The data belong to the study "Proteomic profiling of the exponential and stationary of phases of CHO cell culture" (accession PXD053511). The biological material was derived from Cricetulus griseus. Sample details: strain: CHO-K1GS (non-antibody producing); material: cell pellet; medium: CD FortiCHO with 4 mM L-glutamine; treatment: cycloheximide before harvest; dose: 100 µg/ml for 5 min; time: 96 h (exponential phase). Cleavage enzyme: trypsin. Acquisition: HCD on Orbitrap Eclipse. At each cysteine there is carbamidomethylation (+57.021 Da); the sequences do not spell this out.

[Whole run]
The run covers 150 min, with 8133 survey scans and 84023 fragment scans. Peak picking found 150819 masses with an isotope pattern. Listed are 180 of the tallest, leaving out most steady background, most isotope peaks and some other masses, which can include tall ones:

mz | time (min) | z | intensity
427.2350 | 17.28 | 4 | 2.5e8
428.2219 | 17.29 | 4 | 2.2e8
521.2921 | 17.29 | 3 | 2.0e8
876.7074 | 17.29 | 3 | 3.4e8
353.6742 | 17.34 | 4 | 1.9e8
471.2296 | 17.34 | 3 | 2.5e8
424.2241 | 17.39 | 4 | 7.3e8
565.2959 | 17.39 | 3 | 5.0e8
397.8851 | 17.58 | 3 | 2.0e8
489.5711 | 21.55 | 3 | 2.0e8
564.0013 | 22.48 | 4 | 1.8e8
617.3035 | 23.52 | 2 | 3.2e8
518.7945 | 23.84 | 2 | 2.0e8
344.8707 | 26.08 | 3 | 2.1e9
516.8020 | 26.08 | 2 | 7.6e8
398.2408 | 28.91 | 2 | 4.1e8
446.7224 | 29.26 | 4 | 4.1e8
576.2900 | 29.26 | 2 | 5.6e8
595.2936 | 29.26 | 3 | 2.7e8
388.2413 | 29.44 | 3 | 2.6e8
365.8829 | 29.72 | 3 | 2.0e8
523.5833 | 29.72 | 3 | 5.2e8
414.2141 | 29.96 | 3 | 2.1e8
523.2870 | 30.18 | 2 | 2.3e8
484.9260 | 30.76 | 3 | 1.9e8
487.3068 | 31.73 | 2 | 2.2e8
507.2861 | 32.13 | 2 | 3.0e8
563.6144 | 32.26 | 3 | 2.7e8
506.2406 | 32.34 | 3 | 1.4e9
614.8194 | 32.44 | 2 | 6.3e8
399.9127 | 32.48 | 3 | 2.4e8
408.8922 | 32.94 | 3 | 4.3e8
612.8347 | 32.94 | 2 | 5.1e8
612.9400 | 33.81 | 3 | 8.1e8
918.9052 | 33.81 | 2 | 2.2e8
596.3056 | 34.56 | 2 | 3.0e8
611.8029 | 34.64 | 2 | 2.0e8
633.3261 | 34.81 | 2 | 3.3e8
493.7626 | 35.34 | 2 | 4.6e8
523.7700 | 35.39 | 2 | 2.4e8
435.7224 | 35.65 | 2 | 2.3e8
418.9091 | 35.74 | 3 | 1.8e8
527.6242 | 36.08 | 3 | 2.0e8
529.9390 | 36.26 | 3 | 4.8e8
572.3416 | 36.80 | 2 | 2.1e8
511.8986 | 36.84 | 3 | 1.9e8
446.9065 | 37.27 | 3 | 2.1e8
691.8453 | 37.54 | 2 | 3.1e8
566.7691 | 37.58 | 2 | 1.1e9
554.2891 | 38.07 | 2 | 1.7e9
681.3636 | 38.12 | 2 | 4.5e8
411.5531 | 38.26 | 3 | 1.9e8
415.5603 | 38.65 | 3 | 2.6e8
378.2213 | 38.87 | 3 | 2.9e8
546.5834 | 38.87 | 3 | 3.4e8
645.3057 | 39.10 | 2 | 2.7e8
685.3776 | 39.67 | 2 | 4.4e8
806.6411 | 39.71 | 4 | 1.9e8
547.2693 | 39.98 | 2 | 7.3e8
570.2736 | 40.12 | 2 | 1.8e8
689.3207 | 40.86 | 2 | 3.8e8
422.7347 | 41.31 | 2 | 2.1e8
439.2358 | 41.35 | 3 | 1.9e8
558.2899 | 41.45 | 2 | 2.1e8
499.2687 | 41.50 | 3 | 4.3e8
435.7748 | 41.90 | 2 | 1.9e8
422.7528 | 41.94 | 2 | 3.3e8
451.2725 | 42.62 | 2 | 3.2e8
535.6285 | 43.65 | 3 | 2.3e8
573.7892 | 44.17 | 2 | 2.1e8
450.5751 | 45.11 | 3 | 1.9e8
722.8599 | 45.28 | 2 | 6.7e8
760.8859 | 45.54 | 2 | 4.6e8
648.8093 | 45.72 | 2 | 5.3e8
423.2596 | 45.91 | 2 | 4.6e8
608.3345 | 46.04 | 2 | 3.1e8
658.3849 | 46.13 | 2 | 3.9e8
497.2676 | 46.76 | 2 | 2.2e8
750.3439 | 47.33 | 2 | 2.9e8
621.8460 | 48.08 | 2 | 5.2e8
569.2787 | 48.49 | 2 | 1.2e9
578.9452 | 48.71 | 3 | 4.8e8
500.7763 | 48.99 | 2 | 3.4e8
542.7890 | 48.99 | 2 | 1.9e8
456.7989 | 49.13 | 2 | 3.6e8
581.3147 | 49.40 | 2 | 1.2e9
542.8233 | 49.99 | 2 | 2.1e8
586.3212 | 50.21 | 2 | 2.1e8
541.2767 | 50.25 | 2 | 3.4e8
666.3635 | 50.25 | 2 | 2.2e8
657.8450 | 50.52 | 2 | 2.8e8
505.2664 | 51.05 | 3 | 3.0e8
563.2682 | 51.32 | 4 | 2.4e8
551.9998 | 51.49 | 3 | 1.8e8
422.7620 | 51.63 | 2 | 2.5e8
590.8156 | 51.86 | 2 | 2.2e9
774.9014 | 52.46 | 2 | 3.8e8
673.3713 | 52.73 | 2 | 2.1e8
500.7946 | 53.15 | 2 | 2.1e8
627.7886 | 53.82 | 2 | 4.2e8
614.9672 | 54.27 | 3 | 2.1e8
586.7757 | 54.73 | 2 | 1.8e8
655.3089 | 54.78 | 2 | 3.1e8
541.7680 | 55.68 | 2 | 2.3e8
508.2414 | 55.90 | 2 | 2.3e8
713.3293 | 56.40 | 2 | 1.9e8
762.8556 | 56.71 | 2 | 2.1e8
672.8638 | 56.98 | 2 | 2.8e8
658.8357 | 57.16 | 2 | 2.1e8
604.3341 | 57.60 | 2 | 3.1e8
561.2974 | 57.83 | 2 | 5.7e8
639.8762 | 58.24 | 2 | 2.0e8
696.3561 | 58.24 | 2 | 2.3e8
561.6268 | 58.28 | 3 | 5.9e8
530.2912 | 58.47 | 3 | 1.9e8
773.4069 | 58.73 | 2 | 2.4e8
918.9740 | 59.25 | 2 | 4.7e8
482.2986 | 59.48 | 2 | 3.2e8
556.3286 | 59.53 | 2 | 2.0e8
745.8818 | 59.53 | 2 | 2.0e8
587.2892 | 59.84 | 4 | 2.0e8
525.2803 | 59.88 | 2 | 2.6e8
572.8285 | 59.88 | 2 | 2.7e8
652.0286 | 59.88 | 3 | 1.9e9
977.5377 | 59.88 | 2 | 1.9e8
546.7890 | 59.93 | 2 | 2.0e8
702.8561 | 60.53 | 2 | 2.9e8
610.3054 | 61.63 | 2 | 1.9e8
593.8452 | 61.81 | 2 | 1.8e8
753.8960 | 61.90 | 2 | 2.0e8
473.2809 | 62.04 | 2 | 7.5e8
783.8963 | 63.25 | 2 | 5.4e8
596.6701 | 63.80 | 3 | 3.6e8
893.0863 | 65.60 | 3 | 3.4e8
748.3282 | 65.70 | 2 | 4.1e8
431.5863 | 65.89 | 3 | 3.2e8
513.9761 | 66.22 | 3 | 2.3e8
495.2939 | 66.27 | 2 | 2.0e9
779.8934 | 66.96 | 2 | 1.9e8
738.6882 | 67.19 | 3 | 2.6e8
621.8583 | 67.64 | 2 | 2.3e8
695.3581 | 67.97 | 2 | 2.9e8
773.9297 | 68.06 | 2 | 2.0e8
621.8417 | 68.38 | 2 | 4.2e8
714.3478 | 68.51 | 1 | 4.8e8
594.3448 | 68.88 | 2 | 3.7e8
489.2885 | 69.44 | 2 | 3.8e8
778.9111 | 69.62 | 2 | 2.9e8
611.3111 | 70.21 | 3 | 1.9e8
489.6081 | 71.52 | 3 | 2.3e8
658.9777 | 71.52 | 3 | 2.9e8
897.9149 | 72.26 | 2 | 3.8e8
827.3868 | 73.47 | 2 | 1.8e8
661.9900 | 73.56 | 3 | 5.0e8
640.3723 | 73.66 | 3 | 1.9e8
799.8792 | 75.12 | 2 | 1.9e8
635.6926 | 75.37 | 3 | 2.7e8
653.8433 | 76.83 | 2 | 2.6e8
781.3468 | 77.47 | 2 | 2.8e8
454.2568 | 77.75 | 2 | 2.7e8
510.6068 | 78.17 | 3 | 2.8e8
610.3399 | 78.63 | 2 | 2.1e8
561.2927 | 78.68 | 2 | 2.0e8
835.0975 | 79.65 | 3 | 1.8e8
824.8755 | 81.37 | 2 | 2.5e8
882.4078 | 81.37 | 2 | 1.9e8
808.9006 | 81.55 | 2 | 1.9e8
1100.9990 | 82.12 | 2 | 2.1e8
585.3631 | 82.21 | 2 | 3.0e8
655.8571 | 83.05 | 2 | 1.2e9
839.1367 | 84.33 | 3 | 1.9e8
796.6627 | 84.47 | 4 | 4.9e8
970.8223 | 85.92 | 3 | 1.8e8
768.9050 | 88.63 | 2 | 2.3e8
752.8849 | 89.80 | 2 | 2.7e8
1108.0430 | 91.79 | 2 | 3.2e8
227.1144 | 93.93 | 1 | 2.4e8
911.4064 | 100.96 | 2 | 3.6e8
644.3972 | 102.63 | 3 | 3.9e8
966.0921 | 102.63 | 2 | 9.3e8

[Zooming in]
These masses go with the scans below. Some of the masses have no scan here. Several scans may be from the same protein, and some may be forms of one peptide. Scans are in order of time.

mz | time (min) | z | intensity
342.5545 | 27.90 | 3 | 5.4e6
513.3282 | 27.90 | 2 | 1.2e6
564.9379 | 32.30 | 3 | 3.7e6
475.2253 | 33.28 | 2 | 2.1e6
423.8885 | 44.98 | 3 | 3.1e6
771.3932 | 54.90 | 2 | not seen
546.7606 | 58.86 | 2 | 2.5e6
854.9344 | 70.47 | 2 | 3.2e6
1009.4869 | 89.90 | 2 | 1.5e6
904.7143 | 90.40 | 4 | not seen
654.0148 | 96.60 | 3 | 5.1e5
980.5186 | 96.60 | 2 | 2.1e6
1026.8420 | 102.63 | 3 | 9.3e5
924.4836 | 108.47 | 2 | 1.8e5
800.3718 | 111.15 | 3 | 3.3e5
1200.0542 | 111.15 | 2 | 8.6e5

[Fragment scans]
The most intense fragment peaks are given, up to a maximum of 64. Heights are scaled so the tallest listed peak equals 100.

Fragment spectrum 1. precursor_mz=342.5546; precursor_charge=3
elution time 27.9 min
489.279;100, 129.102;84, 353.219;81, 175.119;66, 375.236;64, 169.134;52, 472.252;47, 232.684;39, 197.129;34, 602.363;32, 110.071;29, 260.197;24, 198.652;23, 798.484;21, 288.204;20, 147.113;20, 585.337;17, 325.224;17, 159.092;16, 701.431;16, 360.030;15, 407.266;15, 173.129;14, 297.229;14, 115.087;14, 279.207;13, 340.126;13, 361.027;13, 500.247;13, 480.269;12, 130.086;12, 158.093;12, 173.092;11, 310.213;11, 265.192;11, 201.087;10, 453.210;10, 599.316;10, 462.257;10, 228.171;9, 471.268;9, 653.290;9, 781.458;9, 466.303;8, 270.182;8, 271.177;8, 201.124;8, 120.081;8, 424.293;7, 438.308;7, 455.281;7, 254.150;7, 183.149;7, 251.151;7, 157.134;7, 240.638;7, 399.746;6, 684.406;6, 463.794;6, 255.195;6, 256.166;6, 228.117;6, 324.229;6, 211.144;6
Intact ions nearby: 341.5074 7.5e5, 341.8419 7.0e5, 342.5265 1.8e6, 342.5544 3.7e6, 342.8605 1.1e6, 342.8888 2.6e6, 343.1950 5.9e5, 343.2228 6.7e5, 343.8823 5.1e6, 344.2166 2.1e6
Fragment annotation: 175.119 (y1 +R) | 288.204 (y2 +I) | 375.236 (y3 +S) | 489.279 (y4 +N) | 602.363 (y5 +L) | 701.431 (y6 +V) | 798.484 (y7 +P) | 399.746 (y7^2) | 463.794 (y8^2 +K) | 228.171 (b2 +VK) | 325.224 (b3 +P) | 424.293 (b4 +V) | 158.093 (y1-NH3) | 271.177 (y2-NH3) | 471.268 (y4-H2O) | 472.252 (y4-NH3) | 585.337 (y5-NH3) | 684.406 (y6-NH3) | 781.458 (y7-NH3) | 455.281 (y8-NH3^2) | 211.144 (b2-NH3) | 407.266 (b4-NH3) | 297.229 (a3) | 169.134 (internal PV-CO) | 173.129 (internal SI-CO) | 197.129 (internal PV) | 201.124 (internal SI) | 310.213 (internal PVL) | 438.308 (internal KPVL)
Candidates, best first:
1. VKPVLNSIR: 0.99
Source protein: Myosin-9 (H671_2g5970, A0A061IEH1)

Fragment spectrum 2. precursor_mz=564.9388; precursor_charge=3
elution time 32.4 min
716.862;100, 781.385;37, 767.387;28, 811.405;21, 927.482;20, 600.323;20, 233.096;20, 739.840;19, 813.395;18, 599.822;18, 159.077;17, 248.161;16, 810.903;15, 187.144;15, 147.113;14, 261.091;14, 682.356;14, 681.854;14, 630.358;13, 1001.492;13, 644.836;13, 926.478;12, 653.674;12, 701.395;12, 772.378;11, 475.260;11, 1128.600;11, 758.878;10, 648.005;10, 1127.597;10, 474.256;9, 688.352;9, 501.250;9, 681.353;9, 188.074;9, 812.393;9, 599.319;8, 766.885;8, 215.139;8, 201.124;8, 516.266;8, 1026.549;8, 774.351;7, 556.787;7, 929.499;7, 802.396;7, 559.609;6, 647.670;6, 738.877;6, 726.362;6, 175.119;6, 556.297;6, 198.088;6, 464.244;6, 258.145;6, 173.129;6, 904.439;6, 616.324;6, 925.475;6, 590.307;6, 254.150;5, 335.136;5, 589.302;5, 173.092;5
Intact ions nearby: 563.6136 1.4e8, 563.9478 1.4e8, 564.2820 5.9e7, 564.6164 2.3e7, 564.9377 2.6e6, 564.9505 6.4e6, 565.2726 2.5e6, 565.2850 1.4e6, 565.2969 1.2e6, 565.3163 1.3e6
Fragment annotation: 175.119 (y1 +R) | 516.266 (y9^2) | 616.324 (y11^2 +SL) | 644.836 (y12^2 +G) | 688.352 (y13^2 +S) | 716.862 (y14^2 +G) | 781.385 (y15^2 +E) | 261.091 (b2 +ME) | 772.378 (y15-H2O^2) | 233.096 (a2) | 258.145 (internal GSL)
Candidates, best first:
1. MEGSGSLGLEETGNRR: 0.90
Source protein: Nuclear inhibitor of protein phosphatase 1 (Ppp1r8, G3H203)

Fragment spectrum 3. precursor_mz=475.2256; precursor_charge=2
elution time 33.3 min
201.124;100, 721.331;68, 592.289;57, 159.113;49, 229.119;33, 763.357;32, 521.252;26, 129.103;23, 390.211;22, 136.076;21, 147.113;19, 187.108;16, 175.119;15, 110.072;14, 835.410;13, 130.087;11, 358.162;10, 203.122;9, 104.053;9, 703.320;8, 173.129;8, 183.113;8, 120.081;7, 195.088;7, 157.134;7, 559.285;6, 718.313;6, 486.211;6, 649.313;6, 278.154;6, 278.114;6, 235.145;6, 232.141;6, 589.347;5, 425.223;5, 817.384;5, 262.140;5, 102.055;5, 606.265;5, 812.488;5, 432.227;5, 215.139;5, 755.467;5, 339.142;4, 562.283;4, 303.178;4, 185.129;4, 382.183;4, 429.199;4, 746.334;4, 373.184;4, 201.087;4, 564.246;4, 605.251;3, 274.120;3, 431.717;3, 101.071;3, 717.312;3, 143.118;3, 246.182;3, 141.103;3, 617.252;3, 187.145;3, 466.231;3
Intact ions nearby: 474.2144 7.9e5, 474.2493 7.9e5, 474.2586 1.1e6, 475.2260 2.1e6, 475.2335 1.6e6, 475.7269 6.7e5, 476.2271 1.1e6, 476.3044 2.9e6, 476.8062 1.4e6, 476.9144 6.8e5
Fragment annotation: 175.119 (y1 +R) | 303.178 (y2 +Q) | 390.211 (y3 +S) | 521.252 (y4 +M) | 592.289 (y5 +A) | 721.331 (y6 +E) | 229.119 (b2 +DL) | 358.162 (b3 +E) | 429.199 (b4 +A) | 373.184 (y3-NH3) | 703.320 (y6-H2O) | 817.384 (y7-NH3) | 201.124 (a2) | 201.087 (internal EA) | 101.071 (imm. Q) | 102.055 (imm. E) | 104.053 (imm. M)
Candidates, best first:
1. DLEAMSQR: 0.99
Source protein: Myosin-9 (H671_2g5970, A0A061IEH1)

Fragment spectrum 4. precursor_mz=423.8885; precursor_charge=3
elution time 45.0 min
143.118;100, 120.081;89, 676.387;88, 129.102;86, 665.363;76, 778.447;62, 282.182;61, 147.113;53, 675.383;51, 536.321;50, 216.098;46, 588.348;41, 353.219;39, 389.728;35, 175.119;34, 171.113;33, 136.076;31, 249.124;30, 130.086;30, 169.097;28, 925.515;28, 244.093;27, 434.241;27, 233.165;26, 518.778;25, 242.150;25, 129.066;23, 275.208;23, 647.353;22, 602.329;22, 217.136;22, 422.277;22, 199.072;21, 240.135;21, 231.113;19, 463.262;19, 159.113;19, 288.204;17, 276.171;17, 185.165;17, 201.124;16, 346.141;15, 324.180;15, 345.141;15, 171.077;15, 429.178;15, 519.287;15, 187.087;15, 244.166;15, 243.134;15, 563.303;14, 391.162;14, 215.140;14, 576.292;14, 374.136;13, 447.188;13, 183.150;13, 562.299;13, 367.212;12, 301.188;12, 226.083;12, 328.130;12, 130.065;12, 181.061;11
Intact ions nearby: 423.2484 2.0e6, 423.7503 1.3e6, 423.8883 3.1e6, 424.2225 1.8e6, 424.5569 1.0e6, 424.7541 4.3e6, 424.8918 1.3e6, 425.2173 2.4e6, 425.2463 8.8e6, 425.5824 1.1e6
Fragment annotation: 147.113 (y1 +K) | 275.208 (y2 +K) | 422.277 (y3 +F) | 536.321 (y4 +N) | 665.363 (y5 +E) | 778.447 (y6 +L) | 389.728 (y6^2) | 925.515 (y7 +F) | 463.262 (y7^2) | 216.098 (b2 +TN) | 345.141 (b3 +E) | 129.102 (y1-H2O) | 130.086 (y1-NH3) | 647.353 (y5-H2O) | 324.180 (y5-H2O^2) | 518.778 (y8-H2O^2) | 576.292 (y9-NH3^2) | 199.072 (b2-NH3) | 391.162 (internal NEF) | 120.081 (imm. F)
Candidates, best first:
1. TNEFLENFKK: 0.99
Source protein: Nipsnap homolog 3B (LOC100760938, A0A8C2MY18)

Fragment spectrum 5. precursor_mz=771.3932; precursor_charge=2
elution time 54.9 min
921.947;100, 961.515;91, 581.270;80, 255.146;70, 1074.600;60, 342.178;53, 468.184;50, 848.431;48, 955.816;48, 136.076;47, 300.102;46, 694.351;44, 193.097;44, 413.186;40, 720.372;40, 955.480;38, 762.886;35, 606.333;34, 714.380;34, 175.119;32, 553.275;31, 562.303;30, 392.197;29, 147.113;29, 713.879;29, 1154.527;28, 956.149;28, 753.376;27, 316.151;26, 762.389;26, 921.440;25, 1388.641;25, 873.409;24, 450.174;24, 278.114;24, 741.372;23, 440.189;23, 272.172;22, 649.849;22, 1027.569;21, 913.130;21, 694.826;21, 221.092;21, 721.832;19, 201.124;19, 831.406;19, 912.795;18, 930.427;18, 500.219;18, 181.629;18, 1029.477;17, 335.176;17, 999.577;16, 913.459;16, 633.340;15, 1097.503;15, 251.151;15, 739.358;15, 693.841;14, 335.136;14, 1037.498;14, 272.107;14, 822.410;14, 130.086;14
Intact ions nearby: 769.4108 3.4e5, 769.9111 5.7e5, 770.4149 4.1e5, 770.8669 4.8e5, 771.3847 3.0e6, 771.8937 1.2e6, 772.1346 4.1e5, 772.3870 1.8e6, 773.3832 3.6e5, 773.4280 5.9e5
Fragment annotation: 147.113 (y1 +K) | 335.176 (y3 +GM) | 392.197 (y4 +G) | 562.303 (y6 +GL) | 633.340 (y7 +A) | 720.372 (y8 +S) | 848.431 (y9 +Q) | 961.515 (y10 +I) | 1074.600 (y11 +L) | 606.333 (y12^2 +H) | 649.849 (y13^2 +S) | 713.879 (y15^2 +GA) | 468.184 (b5) | 581.270 (b6 +L) | 694.351 (b7 +I) | 822.410 (b8 +Q) | 1037.498 (b11 +SAG) | 130.086 (y1-NH3) | 831.406 (y9-NH3) | 450.174 (b5-H2O) | 440.189 (a5) | 553.275 (a6) | 762.389 (precursor-H2O^2) | 762.886 (precursor-NH3^2) | 714.380 (y15^2 13C)
Candidates, best first:
1. DGASHLIQSAGLGGMK: 0.99
Source protein: Solute carrier family 12 member 7 isoform X3 (Slc12a7, A0A8C2M7G0)

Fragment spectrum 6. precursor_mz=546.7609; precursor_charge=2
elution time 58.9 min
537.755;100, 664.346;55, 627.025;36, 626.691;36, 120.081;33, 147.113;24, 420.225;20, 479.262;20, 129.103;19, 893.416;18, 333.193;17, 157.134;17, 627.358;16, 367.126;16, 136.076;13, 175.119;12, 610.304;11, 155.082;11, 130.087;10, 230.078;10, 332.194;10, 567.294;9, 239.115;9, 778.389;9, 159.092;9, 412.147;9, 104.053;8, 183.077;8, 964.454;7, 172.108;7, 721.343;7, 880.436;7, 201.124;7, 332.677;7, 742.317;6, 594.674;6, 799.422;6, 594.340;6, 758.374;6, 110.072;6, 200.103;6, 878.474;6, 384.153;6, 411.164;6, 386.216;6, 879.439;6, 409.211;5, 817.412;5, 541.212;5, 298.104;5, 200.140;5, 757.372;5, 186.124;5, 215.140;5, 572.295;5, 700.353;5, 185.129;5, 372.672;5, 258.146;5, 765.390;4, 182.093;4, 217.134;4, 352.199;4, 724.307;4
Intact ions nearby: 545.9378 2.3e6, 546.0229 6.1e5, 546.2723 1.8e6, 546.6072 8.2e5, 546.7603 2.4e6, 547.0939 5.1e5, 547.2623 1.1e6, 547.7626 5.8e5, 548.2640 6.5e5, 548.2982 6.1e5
Fragment annotation: 147.113 (y1 +K) | 333.193 (y2 +W) | 420.225 (y3 +S) | 567.294 (y4 +F) | 664.346 (y5 +P) | 332.677 (y5^2) | 778.389 (y6 +N) | 893.416 (y7 +D) | 964.454 (y8 +A) | 200.103 (b2 +QA) | 129.103 (y1-H2O) | 130.087 (y1-NH3) | 182.093 (b2-H2O) | 183.077 (b2-NH3) | 298.104 (b3-NH3) | 411.164 (b4-H2O) | 412.147 (b4-NH3) | 742.317 (b7-H2O) | 172.108 (a2) | 537.755 (precursor-H2O^2) | 230.078 (internal DN) | 120.081 (imm. F) | 159.092 (imm. W)
Candidates, best first:
1. QADNPFSWK: 0.99
Source protein: Solute carrier family 12 member 7 isoform X3 (Slc12a7, A0A8C2M7G0)

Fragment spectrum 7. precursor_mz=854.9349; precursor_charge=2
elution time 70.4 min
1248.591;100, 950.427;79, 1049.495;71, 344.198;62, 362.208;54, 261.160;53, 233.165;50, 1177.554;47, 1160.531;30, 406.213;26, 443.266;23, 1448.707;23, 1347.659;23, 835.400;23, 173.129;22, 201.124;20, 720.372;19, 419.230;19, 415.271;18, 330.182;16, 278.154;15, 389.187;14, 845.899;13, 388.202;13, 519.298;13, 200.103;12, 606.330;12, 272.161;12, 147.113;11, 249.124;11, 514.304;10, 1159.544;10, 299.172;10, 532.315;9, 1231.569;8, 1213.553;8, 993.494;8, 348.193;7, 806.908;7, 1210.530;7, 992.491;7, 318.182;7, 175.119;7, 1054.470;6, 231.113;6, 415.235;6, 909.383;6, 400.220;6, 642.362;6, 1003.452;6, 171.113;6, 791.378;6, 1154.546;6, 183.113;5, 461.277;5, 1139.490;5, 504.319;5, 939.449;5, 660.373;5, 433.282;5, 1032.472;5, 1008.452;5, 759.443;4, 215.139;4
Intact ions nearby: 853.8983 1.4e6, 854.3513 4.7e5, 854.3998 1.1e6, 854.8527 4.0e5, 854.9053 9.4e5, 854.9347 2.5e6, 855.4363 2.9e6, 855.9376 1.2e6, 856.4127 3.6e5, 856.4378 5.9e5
Fragment annotation: 147.113 (y1 +K) | 278.154 (y2 +M) | 406.213 (y3 +Q) | 519.298 (y4 +I) | 606.330 (y5 +S) | 720.372 (y6 +N) | 835.400 (y7 +D) | 950.427 (y8 +D) | 1049.495 (y9 +V) | 1177.554 (y10 +Q) | 1248.591 (y11 +A) | 1347.659 (y12 +V) | 1448.707 (y13 +T) | 261.160 (b2 +IF) | 362.208 (b3 +T) | 461.277 (b4 +V) | 532.315 (b5 +A) | 660.373 (b6 +Q) | 759.443 (b7 +V) | 388.202 (y3-H2O) | 389.187 (y3-NH3) | 1032.472 (y9-NH3) | 1159.544 (y10-H2O) | 1160.531 (y10-NH3) | 1231.569 (y11-NH3) | 344.198 (b3-H2O) | 443.266 (b4-H2O) | 514.304 (b5-H2O) | 642.362 (b6-H2O) | 233.165 (a2) | 433.282 (a4) | 504.319 (a5) | 171.113 (internal VA) | 173.129 (internal TV-CO) | 183.113 (internal TV-H2O) | 200.103 (internal AQ) | 201.124 (internal TV) | 231.113 (internal FT-H2O) | 249.124 (internal FT) | 272.161 (internal TVA) | 299.172 (internal VAQ) | 330.182 (internal FTV-H2O) | 348.193 (internal FTV) | 400.220 (internal TVAQ) | 419.230 (internal FTVA)
Candidates, best first:
1. IFTVAQVDDNSIQMK: 0.99
Source protein: Solute carrier family 12 member 7 isoform X3 (Slc12a7, A0A8C2M7G0)

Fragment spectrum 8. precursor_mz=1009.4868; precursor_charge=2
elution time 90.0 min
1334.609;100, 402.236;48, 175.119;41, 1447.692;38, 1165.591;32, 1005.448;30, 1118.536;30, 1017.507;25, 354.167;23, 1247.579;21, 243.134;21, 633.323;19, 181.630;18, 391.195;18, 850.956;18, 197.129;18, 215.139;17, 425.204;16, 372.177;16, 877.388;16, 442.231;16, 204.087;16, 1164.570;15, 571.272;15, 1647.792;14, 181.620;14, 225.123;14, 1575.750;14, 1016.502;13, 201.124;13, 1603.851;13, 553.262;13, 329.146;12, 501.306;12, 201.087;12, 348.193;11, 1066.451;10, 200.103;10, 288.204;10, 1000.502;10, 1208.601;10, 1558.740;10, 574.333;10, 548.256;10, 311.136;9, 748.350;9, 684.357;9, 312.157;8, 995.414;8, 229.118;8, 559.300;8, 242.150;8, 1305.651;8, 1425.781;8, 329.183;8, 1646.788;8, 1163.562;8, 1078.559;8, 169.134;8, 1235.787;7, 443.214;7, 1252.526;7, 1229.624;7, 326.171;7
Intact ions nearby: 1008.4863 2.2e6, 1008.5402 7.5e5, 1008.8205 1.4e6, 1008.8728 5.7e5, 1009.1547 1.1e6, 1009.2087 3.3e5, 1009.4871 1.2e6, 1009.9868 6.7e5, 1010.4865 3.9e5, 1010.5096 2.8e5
Fragment annotation: 175.119 (y1 +R) | 391.195 (y3 +SE) | 633.323 (y5 +LE) | 748.350 (y6 +D) | 877.388 (y7 +E) | 1005.448 (y8 +Q) | 1118.536 (y9 +L) | 1247.579 (y10 +E) | 1334.609 (y11 +S) | 1447.692 (y12 +I) | 1575.750 (y13 +Q) | 1646.788 (y14 +A) | 243.134 (b2 +EL) | 372.177 (b3 +E) | 443.214 (b4 +A) | 571.272 (b5 +Q) | 684.357 (b6 +I) | 225.123 (b2-H2O) | 354.167 (b3-H2O) | 425.204 (b4-H2O) | 553.262 (b5-H2O) | 215.139 (a2) | 200.103 (internal AQ) | 201.087 (internal EA) | 201.124 (internal IS) | 229.118 (internal DL) | 242.150 (internal QI) | 311.136 (internal EAQ-H2O) | 329.146 (internal EAQ) | 329.183 (internal QIS) | 442.231 (internal LEAQ) | 1647.792 (y14 13C)
Candidates, best first:
1. ELEAQISELQEDLESER: 0.99
Source protein: Myosin-9 (H671_2g5970, A0A061IEH1)

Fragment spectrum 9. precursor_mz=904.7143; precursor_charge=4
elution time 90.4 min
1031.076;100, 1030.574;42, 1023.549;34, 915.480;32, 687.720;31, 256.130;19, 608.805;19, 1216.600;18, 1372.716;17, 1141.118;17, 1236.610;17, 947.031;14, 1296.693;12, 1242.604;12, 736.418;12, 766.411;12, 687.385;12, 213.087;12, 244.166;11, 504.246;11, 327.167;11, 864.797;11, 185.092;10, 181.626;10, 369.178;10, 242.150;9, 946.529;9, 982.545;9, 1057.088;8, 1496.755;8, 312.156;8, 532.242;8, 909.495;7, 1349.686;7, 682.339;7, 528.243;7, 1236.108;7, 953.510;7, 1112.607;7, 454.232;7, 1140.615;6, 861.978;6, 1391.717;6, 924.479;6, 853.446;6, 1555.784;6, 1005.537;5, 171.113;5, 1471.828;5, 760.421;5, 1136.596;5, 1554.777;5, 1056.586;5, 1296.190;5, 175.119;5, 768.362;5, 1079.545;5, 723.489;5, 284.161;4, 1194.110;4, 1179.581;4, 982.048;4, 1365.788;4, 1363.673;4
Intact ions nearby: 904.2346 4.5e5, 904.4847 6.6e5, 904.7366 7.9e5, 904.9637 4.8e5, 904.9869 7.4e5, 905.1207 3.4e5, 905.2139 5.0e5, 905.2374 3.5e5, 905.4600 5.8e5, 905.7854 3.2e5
Fragment annotation: 760.421 (y7) | 1471.828 (y14) | 736.418 (y14^2) | 1056.586 (y20^2) | 1136.596 (y21^2 +C) | 1194.110 (y22^2 +D) | 1372.716 (y25^2 +PLF) | 915.480 (y25^3) | 185.092 (b2 +(ac)-AA) | 256.130 (b3 +A) | 327.167 (b4 +A) | 528.243 (b6 +NS) | 1057.088 (y20^2 13C)
Candidates, best first:
1. (ac)-AAAANSGSSLPLFDCPTWAGKPPPGLHLDVVKGDK: 0.90
Source protein: Nuclear inhibitor of protein phosphatase 1 (Ppp1r8, G3H203)
Another precursor seems to contribute: AVSPPNKETVPDVGYPAGIDEINEADLVRPLLPK/4 at m/z 904.24, with 171.113 (b2) | 244.166 (y2) | 723.489 (y6) | 924.479 (b9) | 1023.549 (b10) | 1391.717 (b14) | 1554.777 (b15)

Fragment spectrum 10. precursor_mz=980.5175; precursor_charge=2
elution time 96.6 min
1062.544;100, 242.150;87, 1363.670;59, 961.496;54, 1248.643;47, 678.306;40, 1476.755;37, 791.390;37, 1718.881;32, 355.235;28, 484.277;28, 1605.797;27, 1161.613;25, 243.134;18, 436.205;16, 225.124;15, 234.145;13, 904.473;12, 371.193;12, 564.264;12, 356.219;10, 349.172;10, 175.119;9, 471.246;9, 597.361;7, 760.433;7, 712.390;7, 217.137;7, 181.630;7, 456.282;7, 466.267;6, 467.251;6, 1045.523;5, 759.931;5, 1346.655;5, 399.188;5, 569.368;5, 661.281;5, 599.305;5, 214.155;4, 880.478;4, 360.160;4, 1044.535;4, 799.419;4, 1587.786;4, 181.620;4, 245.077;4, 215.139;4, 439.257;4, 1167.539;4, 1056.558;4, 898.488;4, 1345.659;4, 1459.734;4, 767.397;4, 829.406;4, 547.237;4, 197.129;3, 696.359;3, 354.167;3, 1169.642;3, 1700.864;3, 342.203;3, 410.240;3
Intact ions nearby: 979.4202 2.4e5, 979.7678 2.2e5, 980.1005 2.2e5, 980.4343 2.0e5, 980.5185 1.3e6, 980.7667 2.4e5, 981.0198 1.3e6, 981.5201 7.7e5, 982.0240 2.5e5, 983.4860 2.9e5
Fragment annotation: 234.145 (y2 +SK) | 349.172 (y3 +D) | 436.205 (y4 +S) | 564.264 (y5 +Q) | 678.306 (y6 +N) | 791.390 (y7 +L) | 904.473 (y8 +L) | 961.496 (y9 +G) | 1062.544 (y10 +T) | 1161.613 (y11 +V) | 1248.643 (y12 +S) | 1363.670 (y13 +D) | 1476.755 (y14 +L) | 1605.797 (y15 +E) | 1718.881 (y16 +L) | 242.150 (b2 +LQ) | 355.235 (b3 +L) | 484.277 (b4 +E) | 597.361 (b5 +L) | 712.390 (b6 +D) | 799.419 (b7 +S) | 898.488 (b8 +V) | 1056.558 (b10 +TG) | 1169.642 (b11 +L) | 547.237 (y5-NH3) | 661.281 (y6-NH3) | 1044.535 (y10-H2O) | 1045.523 (y10-NH3) | 1345.659 (y13-H2O) | 1346.655 (y13-NH3) | 1459.734 (y14-NH3) | 1587.786 (y15-H2O) | 1700.864 (y16-H2O) | 225.124 (b2-NH3) | 466.267 (b4-H2O) | 467.251 (b4-NH3) | 880.478 (b8-H2O) | 214.155 (a2) | 456.282 (a4) | 569.368 (a5) | 215.139 (internal LE-CO) | 243.134 (internal LE) | 356.219 (internal LEL) | 371.193 (internal QLE) | 471.246 (internal LELD)
Candidates, best first:
1. LQLELDSVTGLLNQSDSK: 0.99
Source protein: Myosin-9 (H671_2g5970, A0A061IEH1)

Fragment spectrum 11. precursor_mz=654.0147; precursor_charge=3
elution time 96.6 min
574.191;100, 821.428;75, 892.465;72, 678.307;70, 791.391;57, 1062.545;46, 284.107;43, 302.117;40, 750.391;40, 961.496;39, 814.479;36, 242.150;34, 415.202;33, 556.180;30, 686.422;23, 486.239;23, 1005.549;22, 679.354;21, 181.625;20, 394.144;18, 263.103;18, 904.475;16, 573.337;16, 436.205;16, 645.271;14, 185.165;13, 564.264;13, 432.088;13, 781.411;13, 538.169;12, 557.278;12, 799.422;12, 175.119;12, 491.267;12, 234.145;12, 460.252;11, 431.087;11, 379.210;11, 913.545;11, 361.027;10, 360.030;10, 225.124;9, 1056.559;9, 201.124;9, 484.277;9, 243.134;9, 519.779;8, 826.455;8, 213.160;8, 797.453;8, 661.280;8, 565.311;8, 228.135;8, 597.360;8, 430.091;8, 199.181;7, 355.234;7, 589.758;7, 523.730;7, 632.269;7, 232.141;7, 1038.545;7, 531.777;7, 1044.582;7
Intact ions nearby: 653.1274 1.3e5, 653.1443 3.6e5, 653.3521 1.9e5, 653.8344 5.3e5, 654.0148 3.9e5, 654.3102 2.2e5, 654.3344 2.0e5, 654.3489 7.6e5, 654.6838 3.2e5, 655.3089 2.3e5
Same neutral mass as scan 10, in a different charge state and at about the same time. Recurring here: scan 10's y2, y4, y5, y6, y7, y8, y9 and y10.
Fragment annotation: 234.145 (y2 +SK) | 436.205 (y4 +SD) | 564.264 (y5 +Q) | 678.307 (y6 +N) | 791.391 (y7 +L) | 904.475 (y8 +L) | 961.496 (y9 +G) | 1062.545 (y10 +T) | 531.777 (y10^2) | 242.150 (b2 +LQ) | 355.234 (b3 +L) | 484.277 (b4 +E) | 597.360 (b5 +L) | 799.422 (b7 +DS) | 1056.559 (b10 +VTG) | 661.280 (y6-NH3) | 225.124 (b2-NH3) | 781.411 (b7-H2O) | 1038.545 (b10-H2O)
Candidates, best first:
1. LQLELDSVTGLLNQSDSK: 0.99
Source protein: Myosin-9 (H671_2g5970, A0A061IEH1)

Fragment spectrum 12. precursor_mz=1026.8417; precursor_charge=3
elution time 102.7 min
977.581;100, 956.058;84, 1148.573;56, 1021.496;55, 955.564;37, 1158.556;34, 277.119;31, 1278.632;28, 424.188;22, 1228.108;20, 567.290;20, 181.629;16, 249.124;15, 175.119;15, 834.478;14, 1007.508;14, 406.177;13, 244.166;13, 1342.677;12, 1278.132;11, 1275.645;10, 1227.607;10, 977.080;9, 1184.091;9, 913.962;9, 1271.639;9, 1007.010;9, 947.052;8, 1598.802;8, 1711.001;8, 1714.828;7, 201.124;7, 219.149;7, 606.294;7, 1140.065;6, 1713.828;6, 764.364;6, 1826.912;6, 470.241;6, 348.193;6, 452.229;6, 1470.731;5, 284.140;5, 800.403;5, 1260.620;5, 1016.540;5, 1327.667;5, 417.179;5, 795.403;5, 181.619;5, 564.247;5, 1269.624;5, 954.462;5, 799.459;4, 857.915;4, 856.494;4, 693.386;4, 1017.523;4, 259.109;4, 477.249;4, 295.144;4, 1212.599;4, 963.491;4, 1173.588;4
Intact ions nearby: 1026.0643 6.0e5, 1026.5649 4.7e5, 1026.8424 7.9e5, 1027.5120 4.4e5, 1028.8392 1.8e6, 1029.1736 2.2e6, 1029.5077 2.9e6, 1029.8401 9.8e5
Fragment annotation: none
Candidates, best first: no confident match

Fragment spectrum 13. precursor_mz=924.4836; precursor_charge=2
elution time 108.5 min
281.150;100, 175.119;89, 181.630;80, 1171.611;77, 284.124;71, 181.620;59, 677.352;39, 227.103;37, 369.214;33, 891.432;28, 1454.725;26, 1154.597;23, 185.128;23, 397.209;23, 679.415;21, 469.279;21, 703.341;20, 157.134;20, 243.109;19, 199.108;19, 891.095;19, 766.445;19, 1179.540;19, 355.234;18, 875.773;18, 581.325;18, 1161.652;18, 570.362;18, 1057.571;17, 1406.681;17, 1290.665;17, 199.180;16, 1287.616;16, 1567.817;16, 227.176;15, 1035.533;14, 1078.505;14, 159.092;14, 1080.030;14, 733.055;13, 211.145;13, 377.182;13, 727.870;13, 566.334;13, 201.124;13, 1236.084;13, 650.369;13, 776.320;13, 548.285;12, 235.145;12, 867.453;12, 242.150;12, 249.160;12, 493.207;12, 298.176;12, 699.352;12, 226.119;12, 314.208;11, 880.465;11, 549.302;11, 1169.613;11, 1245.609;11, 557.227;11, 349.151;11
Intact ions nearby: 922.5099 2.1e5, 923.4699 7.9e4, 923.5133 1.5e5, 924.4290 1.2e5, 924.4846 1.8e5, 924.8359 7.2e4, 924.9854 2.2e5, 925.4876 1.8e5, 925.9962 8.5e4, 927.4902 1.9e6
Fragment annotation: 281.150 (y2 +YV) | 677.352 (y6) | 227.176 (b2 +IL) | 355.234 (b3 +Q) | 469.279 (b4 +N) | 566.334 (b5 +P) | 679.415 (b6 +I) | 766.445 (b7 +S) | 1057.571 (b10 +SGF) | 1171.611 (b11 +N) | 1454.725 (b14 +PEG) | 1567.817 (b15 +I) | 549.302 (b5-NH3) | 1154.597 (b11-NH3) | 199.180 (a2) | 284.124 (internal PEG) | 298.176 (internal PIS) | 397.209 (internal PEGI)
Candidates, best first:
1. ILQNPISSGFNPEGIYV: 0.99
Source protein: Ras association (RalGDS/AF-6) domain family (N-terminal) member 8 (Rassf8, G3HXQ4)

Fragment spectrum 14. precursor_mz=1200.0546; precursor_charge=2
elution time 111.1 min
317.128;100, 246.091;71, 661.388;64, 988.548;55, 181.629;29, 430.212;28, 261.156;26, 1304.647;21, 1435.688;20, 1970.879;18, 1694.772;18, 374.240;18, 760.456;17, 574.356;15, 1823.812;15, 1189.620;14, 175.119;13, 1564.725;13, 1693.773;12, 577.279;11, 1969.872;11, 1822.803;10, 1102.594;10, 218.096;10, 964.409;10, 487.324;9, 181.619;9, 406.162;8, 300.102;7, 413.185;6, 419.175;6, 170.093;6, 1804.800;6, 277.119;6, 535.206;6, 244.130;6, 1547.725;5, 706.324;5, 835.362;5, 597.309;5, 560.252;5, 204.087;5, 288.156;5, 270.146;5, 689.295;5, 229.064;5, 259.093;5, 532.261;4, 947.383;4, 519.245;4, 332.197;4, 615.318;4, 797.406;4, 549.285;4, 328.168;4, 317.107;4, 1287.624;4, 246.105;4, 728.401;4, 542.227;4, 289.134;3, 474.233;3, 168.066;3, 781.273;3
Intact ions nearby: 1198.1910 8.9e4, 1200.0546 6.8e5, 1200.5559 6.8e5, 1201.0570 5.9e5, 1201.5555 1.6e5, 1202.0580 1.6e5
Fragment annotation: 261.156 (y2 +NK) | 374.240 (y3 +L) | 487.324 (y4 +L) | 574.356 (y5 +S) | 661.388 (y6 +S) | 760.456 (y7 +V) | 988.548 (y9 +PM) | 1102.594 (y10 +N) | 1189.620 (y11 +S) | 1304.647 (y12 +D) | 1435.688 (y13 +M) | 1564.725 (y14 +E) | 1693.773 (y15 +E) | 1822.803 (y16 +E) | 1969.872 (y17 +F) | 246.091 (b2 +NM) | 317.128 (b3 +A) | 430.212 (b4 +L) | 577.279 (b5 +F) | 706.324 (b6 +E) | 835.362 (b7 +E) | 964.409 (b8 +E) | 244.130 (y2-NH3) | 1287.624 (y12-NH3) | 1547.725 (y14-NH3) | 1804.800 (y16-H2O) | 229.064 (b2-NH3) | 300.102 (b3-NH3) | 413.185 (b4-NH3) | 560.252 (b5-NH3) | 689.295 (b6-NH3) | 947.383 (b8-NH3) | 218.096 (a2) | 289.134 (a3) | 549.285 (a5) | 259.093 (internal EE) | 270.146 (internal SSL-H2O) | 277.119 (internal FE) | 288.156 (internal SSL) | 317.107 (internal DSN) | 328.168 (internal PMV) | 332.197 (internal ALF) | 406.162 (internal FEE) | 519.245 (internal LFEE) | 535.206 (internal FEEE) | 615.318 (internal PMVSSL) | 1694.772 (y15 13C) | 1823.812 (y16 13C) | 1970.879 (y17 13C)
Candidates, best first:
1. NMALFEEEMDSNPMVSSLLNK: 0.99
Source protein: Solute carrier family 12 member 7 isoform X3 (Slc12a7, A0A8C2M7G0)

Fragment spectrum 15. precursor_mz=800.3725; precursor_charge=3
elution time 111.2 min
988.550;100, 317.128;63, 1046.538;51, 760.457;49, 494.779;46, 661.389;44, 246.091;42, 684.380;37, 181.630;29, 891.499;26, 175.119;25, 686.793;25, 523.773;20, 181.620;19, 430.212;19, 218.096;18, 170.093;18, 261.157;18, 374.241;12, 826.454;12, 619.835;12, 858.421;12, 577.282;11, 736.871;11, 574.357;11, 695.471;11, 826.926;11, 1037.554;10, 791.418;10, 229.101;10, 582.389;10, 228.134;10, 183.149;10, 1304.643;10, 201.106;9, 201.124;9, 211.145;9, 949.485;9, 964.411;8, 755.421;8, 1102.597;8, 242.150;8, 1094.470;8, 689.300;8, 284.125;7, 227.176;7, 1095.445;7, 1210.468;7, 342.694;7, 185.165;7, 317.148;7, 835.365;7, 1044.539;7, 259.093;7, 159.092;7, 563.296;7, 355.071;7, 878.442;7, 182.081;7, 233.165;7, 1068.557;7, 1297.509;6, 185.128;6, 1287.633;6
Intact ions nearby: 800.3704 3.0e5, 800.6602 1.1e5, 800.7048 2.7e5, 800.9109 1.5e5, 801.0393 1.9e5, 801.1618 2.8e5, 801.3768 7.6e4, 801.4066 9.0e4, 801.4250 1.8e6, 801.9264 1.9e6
Same neutral mass as scan 14, at another charge and at about the same time. The peaks in common include scan 14's y2, y3, y5, y6, y7, y9, y10 and y12.
Fragment annotation: 261.157 (y2 +NK) | 374.241 (y3 +L) | 574.357 (y5 +SL) | 661.389 (y6 +S) | 760.457 (y7 +V) | 891.499 (y8 +M) | 988.550 (y9 +P) | 494.779 (y9^2) | 1102.597 (y10 +N) | 1304.643 (y12 +DS) | 246.091 (b2 +NM) | 317.128 (b3 +A) | 430.212 (b4 +L) | 577.282 (b5 +F) | 835.365 (b7 +EE) | 964.411 (b8 +E) | 1095.445 (b9 +M) | 1210.468 (b10 +D) | 1297.509 (b11 +S) | 1287.633 (y12-NH3) | 689.300 (b6-NH3) | 218.096 (a2) | 185.128 (internal AL) | 201.106 (internal PM-CO) | 201.124 (internal SL) | 227.176 (internal LL) | 228.134 (internal LN) | 229.101 (internal PM) | 259.093 (internal EE)
Candidates, best first:
1. NMALFEEEMDSNPMVSSLLNK: 0.99
Source protein: Solute carrier family 12 member 7 isoform X3 (Slc12a7, A0A8C2M7G0)

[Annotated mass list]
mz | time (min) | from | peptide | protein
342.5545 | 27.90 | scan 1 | VKPVLNSIR | Myosin-9 (A0A061IEH1)
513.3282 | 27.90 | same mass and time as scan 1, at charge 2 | VKPVLNSIR | Myosin-9 (A0A061IEH1)
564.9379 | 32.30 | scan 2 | MEGSGSLGLEETGNRR | Ppp1r8
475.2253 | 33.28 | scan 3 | DLEAMSQR | Myosin-9 (A0A061IEH1)
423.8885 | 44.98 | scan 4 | TNEFLENFKK | Nipsnap homolog 3B (A0A8C2MY18)
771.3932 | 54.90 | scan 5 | DGASHLIQSAGLGGMK | Slc12a7
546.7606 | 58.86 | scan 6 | QADNPFSWK | Slc12a7
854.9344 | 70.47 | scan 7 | IFTVAQVDDNSIQMK | Slc12a7
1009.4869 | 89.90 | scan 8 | ELEAQISELQEDLESER | Myosin-9 (A0A061IEH1)
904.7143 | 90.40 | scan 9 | (ac)-AAAANSGSSLPLFDCPTWAGKPPPGLHLDVVKGDK | Ppp1r8
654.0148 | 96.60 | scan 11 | LQLELDSVTGLLNQSDSK | Myosin-9 (A0A061IEH1)
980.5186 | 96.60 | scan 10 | LQLELDSVTGLLNQSDSK | Myosin-9 (A0A061IEH1)
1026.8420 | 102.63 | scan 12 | not assigned | -
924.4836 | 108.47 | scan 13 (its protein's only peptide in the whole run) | ILQNPISSGFNPEGIYV | Rassf8 (rests on one peptide)
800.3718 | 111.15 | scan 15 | NMALFEEEMDSNPMVSSLLNK | Slc12a7
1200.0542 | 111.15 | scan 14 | NMALFEEEMDSNPMVSSLLNK | Slc12a7

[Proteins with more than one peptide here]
- Scans 1, 3, 8, 10 and 11: 4 peptides of Myosin-9 (H671_2g5970, A0A061IEH1). These scans cover residues 776-784, 1050-1066, 1307-1324 and 1422-1429 of its 2343 residues.
- Scans 2 and 9: 2 peptides of Nuclear inhibitor of protein phosphatase 1 (Ppp1r8, G3H203). These scans cover residues 2-36 and 238-253 of its 351 residues.
- Scans 5, 6, 7, 14 and 15: 4 peptides of Solute carrier family 12 member 7 isoform X3 (Slc12a7, A0A8C2M7G0). These scans cover residues 68-88, 772-787, 801-809 and 878-892 of its 1083 residues.